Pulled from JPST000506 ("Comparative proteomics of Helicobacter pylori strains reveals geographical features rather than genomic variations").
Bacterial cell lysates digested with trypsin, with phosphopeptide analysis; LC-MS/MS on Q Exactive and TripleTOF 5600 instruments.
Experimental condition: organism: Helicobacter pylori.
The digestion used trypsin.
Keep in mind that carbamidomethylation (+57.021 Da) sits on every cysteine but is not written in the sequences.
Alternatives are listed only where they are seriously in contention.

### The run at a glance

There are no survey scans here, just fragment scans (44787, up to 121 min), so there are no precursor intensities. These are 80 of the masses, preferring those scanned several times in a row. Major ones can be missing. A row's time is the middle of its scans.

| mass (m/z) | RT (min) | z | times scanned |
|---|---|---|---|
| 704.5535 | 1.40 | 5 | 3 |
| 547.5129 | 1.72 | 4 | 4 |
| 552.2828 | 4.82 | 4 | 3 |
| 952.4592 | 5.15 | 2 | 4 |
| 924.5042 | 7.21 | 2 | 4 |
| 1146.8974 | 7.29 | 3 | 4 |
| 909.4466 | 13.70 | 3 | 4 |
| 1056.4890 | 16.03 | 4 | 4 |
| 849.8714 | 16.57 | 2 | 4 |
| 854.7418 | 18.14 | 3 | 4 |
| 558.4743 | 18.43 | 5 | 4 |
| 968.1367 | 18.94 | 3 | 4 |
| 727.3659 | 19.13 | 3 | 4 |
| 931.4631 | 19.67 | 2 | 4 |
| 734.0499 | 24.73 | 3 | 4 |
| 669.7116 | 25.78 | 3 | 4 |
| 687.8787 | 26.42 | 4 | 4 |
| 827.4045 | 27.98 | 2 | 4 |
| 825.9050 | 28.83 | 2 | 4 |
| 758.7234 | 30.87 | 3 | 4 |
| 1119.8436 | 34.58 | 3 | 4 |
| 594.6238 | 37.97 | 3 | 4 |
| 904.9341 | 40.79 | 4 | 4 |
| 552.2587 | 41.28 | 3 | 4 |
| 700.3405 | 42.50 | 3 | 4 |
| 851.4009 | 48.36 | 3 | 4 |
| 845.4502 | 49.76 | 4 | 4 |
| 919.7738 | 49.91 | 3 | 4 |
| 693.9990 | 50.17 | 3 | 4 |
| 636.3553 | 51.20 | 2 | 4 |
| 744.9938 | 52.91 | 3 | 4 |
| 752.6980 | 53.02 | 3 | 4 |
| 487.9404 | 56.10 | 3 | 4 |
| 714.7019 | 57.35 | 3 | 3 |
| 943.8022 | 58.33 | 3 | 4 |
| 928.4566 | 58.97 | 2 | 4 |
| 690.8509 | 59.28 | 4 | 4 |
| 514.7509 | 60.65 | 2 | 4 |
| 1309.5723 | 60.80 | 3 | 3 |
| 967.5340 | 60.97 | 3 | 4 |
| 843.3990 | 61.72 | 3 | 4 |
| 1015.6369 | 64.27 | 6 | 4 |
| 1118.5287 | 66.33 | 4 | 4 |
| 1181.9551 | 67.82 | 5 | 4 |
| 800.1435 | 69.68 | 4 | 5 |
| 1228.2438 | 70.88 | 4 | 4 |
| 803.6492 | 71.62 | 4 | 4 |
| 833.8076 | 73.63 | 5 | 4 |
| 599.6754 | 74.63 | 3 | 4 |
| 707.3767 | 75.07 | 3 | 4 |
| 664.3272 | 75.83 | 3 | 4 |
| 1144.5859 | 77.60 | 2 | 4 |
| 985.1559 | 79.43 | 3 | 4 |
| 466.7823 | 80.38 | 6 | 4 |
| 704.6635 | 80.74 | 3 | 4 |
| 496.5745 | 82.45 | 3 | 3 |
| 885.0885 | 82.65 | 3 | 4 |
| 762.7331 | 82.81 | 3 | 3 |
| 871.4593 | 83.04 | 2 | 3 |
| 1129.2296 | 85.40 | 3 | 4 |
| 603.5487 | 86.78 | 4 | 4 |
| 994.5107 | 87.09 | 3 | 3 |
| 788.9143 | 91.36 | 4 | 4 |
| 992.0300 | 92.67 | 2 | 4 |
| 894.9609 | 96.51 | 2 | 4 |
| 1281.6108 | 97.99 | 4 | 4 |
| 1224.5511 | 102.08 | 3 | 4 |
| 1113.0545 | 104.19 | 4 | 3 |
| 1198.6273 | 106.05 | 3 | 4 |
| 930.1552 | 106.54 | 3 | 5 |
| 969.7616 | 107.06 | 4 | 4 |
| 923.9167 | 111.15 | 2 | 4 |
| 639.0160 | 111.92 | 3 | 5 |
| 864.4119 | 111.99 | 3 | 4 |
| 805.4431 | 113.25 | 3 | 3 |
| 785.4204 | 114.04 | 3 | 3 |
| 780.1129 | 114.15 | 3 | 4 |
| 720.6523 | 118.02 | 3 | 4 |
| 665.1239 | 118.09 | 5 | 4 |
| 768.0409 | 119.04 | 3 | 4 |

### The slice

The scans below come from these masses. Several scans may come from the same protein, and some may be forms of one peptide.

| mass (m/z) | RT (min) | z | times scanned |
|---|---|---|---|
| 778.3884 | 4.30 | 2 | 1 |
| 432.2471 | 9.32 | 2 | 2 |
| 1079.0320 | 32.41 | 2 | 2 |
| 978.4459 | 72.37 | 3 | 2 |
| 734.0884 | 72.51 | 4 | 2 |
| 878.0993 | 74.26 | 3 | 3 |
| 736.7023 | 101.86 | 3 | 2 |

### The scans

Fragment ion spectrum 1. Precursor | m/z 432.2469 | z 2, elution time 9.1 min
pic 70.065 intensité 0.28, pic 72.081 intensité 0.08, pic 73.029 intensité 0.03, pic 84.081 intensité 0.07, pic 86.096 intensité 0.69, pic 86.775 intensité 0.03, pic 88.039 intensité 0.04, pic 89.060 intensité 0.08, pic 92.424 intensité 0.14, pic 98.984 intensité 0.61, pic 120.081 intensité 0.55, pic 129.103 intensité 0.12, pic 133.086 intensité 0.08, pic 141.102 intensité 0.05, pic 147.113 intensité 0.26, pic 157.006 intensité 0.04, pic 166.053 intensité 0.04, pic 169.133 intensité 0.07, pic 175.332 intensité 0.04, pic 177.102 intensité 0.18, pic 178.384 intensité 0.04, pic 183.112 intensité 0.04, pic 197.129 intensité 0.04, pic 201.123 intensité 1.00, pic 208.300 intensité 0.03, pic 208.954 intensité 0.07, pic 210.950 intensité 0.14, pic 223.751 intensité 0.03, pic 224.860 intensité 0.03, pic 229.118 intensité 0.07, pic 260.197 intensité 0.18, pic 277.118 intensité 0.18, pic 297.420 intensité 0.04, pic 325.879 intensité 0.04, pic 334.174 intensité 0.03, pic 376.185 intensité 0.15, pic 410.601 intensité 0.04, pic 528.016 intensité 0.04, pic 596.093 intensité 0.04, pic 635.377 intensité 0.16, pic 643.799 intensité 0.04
Labelled peaks: 147.113 is y1 +K; 260.197 is y2 +L; 635.377 is y5 +FEV; 229.118 is b2 +DL; 376.185 is b3 +F; 129.103 is y1-18; 88.039 is a1; 201.123 is a2; 277.118 is internal FE; 72.081 is immonium V; 84.081 is immonium K-17; 86.096 is immonium L/I; 120.081 is immonium F
Likeliest peptide: DLFEVLK
Chance of being right: 80%
Alternative assignments: n/a
From: Quinolinate synthase (A0A6F8EMQ2), if the peptide is right

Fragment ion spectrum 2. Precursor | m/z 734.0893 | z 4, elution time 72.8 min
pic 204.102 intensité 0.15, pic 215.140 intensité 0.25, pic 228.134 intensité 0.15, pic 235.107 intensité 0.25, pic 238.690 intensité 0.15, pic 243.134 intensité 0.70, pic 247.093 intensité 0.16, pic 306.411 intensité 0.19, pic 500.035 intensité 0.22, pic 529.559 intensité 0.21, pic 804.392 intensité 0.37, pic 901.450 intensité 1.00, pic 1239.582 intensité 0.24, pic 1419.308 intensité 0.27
Labelled peaks: 901.450 is y7; 228.134 is b3 +VAG; 804.392 is b8
Likeliest peptide: VAGNSIDFEGLEEHFGDTNPPYFSYK
Chance of being right: 60%
Alternative assignments: n/a
From: tRNA uridine 5-carboxymethylaminomethyl modification enzyme MnmG (mnmG, A0A7K1NYV0), if the peptide is right

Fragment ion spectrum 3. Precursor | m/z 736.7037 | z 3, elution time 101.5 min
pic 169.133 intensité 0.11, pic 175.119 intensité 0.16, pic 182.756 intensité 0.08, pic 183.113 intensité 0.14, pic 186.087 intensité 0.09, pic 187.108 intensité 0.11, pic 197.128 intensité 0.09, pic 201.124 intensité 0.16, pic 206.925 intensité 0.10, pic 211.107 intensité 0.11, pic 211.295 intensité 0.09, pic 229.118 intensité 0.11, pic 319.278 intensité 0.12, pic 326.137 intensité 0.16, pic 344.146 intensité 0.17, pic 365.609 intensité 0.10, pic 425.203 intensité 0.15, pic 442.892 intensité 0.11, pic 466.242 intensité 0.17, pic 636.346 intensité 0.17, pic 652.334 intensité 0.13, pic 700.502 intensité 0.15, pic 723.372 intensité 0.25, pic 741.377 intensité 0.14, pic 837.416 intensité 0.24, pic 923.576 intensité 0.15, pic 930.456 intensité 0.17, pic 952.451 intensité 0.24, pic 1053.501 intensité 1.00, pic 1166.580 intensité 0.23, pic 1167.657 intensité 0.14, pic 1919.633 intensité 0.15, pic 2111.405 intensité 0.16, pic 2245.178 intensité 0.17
Labelled peaks: 175.119 is y1 +R; 466.242 is y3 +QY; 636.346 is y5 +GL; 723.372 is y6 +S; 837.416 is y7 +N; 952.451 is y8 +D; 1053.501 is y9 +T; 1166.580 is y10 +I; 229.118 is b2 +EV; 344.146 is b3 +D; 741.377 is b8; 211.107 is b2-18; 326.137 is b3-18; 425.203 is b4-18; 652.334 is b7-18; 201.124 is a2; 186.087 is internal GGA
Likeliest peptide: EVDVLGGAMGIITDNSGLQYR
Chance of being right: 99%
Alternative assignments: n/a
From: tRNA uridine 5-carboxymethylaminomethyl modification enzyme MnmG (mnmG, A0A7K1NYV0)

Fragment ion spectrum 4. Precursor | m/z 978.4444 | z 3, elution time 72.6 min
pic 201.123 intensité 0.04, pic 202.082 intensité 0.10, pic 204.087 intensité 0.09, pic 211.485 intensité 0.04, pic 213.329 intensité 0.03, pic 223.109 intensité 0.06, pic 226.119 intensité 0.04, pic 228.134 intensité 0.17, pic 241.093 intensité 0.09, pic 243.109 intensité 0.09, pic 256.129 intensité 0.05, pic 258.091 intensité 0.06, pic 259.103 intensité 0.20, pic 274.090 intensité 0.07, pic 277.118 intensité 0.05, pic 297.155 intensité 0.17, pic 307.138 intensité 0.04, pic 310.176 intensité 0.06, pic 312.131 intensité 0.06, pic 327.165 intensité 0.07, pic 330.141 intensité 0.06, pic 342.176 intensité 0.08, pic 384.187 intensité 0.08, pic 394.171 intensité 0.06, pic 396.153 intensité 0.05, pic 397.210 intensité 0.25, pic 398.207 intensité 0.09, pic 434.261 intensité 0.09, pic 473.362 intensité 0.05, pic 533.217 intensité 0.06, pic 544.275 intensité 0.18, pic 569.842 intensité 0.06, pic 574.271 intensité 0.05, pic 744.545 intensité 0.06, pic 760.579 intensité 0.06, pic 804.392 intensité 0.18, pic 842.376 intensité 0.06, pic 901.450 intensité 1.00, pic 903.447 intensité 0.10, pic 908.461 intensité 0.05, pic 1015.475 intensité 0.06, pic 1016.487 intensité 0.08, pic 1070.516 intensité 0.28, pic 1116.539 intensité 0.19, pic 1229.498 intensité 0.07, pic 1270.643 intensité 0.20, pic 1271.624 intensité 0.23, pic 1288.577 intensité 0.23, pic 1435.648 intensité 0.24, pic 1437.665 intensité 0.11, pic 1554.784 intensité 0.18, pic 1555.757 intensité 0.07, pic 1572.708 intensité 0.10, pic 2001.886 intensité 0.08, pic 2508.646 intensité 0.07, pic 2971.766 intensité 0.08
Labelled peaks: 310.176 is y2 +YK; 397.210 is y3 +S; 544.275 is y4 +F; 901.450 is y7 +PPY; 1015.475 is y8 +N; 1116.539 is y9 +T; 1288.577 is y11 +GD; 1435.648 is y12 +F; 1572.708 is y13 +H; 228.134 is b3 +VAG; 342.176 is b4 +N; 804.392 is b8; 842.376 is y14-18^2+; 201.123 is internal SI; 202.082 is internal NS; 241.093 is internal GNS-18; 243.109 is internal AGN; 259.103 is internal GNS; 277.118 is internal FE; 330.141 is internal AGNS; 396.153 is internal EEH
Likeliest peptide: VAGNSIDFEGLEEHFGDTNPPYFSYK
Chance of being right: 90%
Alternative assignments: n/a
From: tRNA uridine 5-carboxymethylaminomethyl modification enzyme MnmG (mnmG, A0A7K1NYV0)

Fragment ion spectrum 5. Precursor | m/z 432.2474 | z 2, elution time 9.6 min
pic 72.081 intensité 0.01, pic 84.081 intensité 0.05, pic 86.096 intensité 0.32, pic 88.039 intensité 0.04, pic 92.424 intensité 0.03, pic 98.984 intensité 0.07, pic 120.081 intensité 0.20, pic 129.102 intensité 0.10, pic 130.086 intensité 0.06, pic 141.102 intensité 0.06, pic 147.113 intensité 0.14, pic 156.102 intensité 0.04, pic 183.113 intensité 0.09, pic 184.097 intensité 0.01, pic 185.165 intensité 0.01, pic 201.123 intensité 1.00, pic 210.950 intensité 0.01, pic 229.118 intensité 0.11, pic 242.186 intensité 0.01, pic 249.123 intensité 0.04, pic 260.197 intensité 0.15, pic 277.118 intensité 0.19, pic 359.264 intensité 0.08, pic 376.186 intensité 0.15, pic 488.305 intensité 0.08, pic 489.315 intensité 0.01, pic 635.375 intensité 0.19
Labelled peaks: 147.113 is y1 +K; 260.197 is y2 +L; 359.264 is y3 +V; 488.305 is y4 +E; 635.375 is y5 +F; 229.118 is b2 +DL; 376.186 is b3 +F; 129.102 is y1-18; 130.086 is y1-17; 242.186 is y2-18; 88.039 is a1; 201.123 is a2; 249.123 is internal FE-28; 277.118 is internal FE; 72.081 is immonium V; 84.081 is immonium K-17; 86.096 is immonium L/I; 120.081 is immonium F
Likeliest peptide: DLFEVLK
Chance of being right: 99%
Alternative assignments: n/a
From: Quinolinate synthase (A0A6F8EMQ2)

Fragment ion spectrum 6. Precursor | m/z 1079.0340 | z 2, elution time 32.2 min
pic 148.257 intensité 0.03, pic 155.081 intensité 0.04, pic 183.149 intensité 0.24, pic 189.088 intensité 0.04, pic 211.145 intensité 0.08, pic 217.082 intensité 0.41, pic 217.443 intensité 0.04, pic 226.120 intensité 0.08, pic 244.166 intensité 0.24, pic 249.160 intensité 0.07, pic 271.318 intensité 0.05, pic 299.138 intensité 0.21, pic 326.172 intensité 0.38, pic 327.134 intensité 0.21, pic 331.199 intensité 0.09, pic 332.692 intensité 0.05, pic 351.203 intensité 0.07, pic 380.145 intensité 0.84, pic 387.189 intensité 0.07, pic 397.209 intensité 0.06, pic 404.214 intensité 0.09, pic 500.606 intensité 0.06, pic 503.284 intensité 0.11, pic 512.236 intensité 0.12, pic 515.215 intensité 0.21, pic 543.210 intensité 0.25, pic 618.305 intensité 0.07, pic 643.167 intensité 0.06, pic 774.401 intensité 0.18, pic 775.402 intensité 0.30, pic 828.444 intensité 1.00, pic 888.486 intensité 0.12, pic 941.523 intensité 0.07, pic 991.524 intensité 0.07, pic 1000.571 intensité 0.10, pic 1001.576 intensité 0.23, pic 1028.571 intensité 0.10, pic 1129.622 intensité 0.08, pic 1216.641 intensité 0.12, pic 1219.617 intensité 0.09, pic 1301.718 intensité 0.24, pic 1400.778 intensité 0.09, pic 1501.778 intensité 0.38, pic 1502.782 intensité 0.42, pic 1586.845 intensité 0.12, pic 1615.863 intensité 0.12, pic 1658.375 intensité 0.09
Labelled peaks: 404.214 is y3 +QEK; 503.284 is y4 +V; 618.305 is y5 +D; 828.444 is y7 +PL; 941.523 is y8 +L; 1028.571 is y9 +S; 1129.622 is y10 +T; 1216.641 is y11 +S; 1501.778 is y14 +N(deam)GL; 217.082 is b2 +SE; 380.145 is b3 +Y; 543.210 is b4 +Y; 387.189 is y3-17; 189.088 is a2; 515.215 is a4; 183.149 is internal LP-28; 211.145 is internal LP; 299.138 is internal YY-28; 326.172 is internal PLD; 327.134 is internal YY; 1502.782 is y14 iso1
Likeliest peptide: SEYYIN(deam)GLSTSLPLDVQEK
Chance of being right: 90%
Alternative assignments: n/a
From: tRNA uridine 5-carboxymethylaminomethyl modification enzyme MnmG (mnmG, A0A7K1NYV0)

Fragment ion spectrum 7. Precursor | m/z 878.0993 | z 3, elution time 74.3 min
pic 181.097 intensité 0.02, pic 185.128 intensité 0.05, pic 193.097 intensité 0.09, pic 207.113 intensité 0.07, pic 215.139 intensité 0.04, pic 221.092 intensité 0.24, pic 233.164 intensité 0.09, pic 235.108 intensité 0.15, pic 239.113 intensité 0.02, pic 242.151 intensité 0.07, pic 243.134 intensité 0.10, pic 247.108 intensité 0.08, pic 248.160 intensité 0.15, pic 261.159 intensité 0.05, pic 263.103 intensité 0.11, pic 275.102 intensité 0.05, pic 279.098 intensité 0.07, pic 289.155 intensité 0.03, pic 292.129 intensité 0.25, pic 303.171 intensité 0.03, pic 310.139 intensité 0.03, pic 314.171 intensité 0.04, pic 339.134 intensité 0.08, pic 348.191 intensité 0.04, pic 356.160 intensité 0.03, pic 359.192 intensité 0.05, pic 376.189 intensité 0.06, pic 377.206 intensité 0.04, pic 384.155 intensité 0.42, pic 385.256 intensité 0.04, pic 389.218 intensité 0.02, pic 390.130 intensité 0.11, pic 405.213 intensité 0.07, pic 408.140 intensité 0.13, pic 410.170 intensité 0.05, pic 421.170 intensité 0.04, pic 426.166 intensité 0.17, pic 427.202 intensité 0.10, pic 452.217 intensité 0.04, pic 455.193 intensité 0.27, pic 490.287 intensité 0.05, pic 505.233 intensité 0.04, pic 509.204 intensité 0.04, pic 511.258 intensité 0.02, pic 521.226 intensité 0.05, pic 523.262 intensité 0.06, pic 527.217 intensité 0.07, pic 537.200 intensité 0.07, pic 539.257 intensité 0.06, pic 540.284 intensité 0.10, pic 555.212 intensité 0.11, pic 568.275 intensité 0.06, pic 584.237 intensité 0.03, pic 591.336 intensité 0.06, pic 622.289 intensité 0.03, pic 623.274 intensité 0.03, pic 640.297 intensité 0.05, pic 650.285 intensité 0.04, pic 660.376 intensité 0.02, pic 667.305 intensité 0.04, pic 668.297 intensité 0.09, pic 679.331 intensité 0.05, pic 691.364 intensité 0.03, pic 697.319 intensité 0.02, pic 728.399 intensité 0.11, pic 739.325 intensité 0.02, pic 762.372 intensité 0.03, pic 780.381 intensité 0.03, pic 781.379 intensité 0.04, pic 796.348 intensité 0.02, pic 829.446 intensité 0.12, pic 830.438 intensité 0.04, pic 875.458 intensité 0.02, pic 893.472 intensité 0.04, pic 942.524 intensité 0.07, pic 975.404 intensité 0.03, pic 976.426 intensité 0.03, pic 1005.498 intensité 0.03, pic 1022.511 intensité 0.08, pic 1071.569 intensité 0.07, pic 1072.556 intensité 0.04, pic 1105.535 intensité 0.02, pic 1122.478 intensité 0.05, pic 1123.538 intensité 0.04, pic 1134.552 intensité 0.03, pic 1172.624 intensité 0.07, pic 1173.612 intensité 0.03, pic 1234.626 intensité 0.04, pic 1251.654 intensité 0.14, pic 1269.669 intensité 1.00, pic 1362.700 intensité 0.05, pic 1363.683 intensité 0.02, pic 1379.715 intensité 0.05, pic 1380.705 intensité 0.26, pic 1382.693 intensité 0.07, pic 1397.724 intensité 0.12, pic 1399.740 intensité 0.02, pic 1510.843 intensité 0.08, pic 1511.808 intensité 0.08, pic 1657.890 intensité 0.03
Labelled peaks: 248.160 is y2 +TK; 377.206 is y3 +E; 490.287 is y4 +L; 591.336 is y5 +T; 728.399 is y6 +H; 829.446 is y7 +T; 942.524 is y8 +L; 1071.569 is y9 +E; 1172.624 is y10 +T; 1269.669 is y11 +P; 1397.724 is y12 +Q; 1657.890 is y14 +FI; 221.092 is b2 +YG; 384.155 is b3 +Y; 455.193 is b4 +A; 568.275 is b5 +I; 697.319 is b6 +E; 975.404 is b8 +YD; 1122.478 is b9 +F; 359.192 is y3-18; 1251.654 is y11-18; 1379.715 is y12-18; 1380.705 is y12-17; 193.097 is a2; 356.160 is a3; 540.284 is a5; 185.128 is internal AI; 207.113 is internal YA-28; 215.139 is internal LT; 233.164 is internal FI-28; 235.108 is internal YA; 239.113 is internal TH; 242.151 is internal IQ; 243.134 is internal IE; 261.159 is internal FI; 263.103 is internal DF; 279.098 is internal YD; 292.129 is internal GYA; 314.171 is internal AIE; 348.191 is internal YAI; 376.189 is internal DFI; 389.218 is internal FIQ; 390.130 is internal EYD-18; 405.213 is internal GYAI; 408.140 is internal EYD; 426.166 is internal YDF; 521.226 is internal IEYD; 555.212 is internal EYDF
Likeliest peptide: YGYAIEYDFIQPTELTHTLETK
Chance of being right: 99%
Alternative assignments: n/a
From: tRNA uridine 5-carboxymethylaminomethyl modification enzyme MnmG (mnmG, A0A7K1NYV0)

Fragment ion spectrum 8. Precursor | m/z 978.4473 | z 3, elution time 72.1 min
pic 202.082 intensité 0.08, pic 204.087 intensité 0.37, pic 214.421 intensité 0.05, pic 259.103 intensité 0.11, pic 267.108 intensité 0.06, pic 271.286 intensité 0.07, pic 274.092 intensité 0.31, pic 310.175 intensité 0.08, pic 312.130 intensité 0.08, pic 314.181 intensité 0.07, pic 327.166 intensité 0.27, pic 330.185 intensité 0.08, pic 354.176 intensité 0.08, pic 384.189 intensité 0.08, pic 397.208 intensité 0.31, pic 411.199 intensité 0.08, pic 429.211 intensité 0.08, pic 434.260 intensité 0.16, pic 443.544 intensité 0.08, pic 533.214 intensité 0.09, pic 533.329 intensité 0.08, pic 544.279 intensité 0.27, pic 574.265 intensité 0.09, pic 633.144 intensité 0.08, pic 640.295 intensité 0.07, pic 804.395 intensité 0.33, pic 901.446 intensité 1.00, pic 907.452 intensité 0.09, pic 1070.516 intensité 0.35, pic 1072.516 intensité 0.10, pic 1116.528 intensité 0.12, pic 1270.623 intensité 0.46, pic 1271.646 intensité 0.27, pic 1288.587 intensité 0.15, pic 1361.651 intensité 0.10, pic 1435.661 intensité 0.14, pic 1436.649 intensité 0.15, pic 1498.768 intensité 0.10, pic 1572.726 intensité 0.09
The same precursor as scan 4. The peaks in common include that scan's y2, y3, y4, y7, y9, y11, y12 and y13.
Labelled peaks: 310.175 is y2 +YK; 397.208 is y3 +S; 544.279 is y4 +F; 354.176 is y5^2+ +Y; 901.446 is y7 +PP; 1116.528 is y9 +TN; 1288.587 is y11 +GD; 1435.661 is y12 +F; 1572.726 is y13 +H; 429.211 is b5; 804.395 is b8 +IDF; 411.199 is b5-18; 640.295 is b7-17; 202.082 is internal NS; 259.103 is internal GNS; 267.108 is internal EH
Likeliest peptide: VAGNSIDFEGLEEHFGDTNPPYFSYK
Chance of being right: 90%
Alternative assignments: n/a
From: tRNA uridine 5-carboxymethylaminomethyl modification enzyme MnmG (mnmG, A0A7K1NYV0)

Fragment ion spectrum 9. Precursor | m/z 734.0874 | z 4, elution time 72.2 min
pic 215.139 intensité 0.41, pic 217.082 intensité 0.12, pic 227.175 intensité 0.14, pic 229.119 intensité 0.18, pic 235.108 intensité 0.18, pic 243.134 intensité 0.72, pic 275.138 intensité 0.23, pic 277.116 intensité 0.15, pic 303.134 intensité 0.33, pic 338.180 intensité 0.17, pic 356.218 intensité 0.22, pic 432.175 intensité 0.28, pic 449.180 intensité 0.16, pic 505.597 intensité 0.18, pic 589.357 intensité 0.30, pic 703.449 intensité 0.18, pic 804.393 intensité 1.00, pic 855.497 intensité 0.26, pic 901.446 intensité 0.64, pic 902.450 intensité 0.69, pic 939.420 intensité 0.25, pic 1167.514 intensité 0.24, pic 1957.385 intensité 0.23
Labelled peaks: 901.446 is y7; 804.393 is b8; 902.450 is y7 iso1
Likeliest peptide: VAGNSIDFEGLEEHFGDTNPPYFSYK
Chance of being right: 60%
Alternative assignments: n/a
From: tRNA uridine 5-carboxymethylaminomethyl modification enzyme MnmG (mnmG, A0A7K1NYV0), if the peptide is right

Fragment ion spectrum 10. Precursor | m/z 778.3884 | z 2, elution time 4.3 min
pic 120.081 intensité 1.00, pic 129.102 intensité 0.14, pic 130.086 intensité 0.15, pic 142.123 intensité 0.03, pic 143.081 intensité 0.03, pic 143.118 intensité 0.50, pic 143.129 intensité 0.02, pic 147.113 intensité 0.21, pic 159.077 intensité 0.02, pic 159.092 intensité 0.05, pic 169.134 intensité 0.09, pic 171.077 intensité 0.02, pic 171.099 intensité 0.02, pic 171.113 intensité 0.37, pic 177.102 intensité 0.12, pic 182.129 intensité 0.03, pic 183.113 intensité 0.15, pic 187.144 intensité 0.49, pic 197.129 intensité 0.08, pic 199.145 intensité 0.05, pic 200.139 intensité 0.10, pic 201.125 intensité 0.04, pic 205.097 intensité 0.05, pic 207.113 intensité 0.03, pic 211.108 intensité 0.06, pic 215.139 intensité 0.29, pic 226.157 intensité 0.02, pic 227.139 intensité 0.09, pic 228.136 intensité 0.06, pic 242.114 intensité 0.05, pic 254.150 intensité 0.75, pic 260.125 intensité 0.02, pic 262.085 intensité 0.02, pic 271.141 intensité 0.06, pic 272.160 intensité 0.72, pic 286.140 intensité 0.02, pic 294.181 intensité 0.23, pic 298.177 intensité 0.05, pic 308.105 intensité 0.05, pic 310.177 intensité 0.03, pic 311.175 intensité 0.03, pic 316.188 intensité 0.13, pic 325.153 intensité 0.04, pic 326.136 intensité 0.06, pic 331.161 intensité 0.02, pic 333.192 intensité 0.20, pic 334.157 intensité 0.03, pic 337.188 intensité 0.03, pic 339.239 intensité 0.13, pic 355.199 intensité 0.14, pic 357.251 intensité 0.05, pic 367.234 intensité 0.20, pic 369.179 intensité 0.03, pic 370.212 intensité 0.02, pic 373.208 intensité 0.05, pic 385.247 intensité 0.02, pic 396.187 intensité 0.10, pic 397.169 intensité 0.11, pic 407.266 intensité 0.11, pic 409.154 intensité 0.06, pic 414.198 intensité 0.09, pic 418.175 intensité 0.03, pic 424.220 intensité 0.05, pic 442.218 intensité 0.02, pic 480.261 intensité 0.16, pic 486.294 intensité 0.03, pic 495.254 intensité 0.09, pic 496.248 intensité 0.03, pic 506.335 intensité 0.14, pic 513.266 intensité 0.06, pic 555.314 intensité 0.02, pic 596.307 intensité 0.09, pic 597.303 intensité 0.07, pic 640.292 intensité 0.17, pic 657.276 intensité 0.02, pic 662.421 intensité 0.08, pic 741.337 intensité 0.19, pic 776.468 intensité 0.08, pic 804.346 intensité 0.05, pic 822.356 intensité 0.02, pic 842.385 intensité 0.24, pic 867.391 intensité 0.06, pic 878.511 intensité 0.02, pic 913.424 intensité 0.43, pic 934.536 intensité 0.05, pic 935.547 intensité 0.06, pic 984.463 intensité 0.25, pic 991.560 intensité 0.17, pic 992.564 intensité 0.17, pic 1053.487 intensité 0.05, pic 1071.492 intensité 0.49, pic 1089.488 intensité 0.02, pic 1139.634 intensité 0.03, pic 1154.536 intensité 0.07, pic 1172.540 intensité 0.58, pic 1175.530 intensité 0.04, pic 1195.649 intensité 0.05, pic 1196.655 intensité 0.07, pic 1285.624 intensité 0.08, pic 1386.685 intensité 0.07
Labelled peaks: no ion series assigned
Likeliest peptide: no peptide assigned
Some peaks fit a peptide that may have been co-isolated: GITITSAATTCFWK [z=2] - 147.113 is y1; 171.113 is b2; 272.160 is b3; 333.192 is y2; 385.247 is b4; 480.261 is y3; 486.294 is b5; 640.292 is y4; 741.337 is y5; 842.385 is y6; 913.424 is y7; 984.463 is y8; 1071.492 is y9; 1172.540 is y10; 1285.624 is y11

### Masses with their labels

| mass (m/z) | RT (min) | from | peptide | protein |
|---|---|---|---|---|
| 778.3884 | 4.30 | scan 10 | unknown | - |
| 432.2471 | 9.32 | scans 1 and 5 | DLFEVLK | Quinolinate synthase (A0A6F8EMQ2) |
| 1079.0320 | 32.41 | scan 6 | SEYYIN(deam)GLSTSLPLDVQEK | mnmG |
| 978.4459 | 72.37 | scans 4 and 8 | VAGNSIDFEGLEEHFGDTNPPYFSYK | mnmG |
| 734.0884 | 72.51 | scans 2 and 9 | VAGNSIDFEGLEEHFGDTNPPYFSYK (uncertain) | mnmG, if the peptide is right |
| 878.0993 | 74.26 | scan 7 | YGYAIEYDFIQPTELTHTLETK | mnmG |
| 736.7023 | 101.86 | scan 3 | EVDVLGGAMGIITDNSGLQYR | mnmG |

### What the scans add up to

- Scans 3, 4, 6, 7 and 8: 4 peptides of tRNA uridine 5-carboxymethylaminomethyl modification enzyme MnmG (mnmG, A0A7K1NYV0). These scans cover residues 60-80, 203-228, 302-320 and 336-357 of its 621 residues. Scans 2 and 9 may belong here too.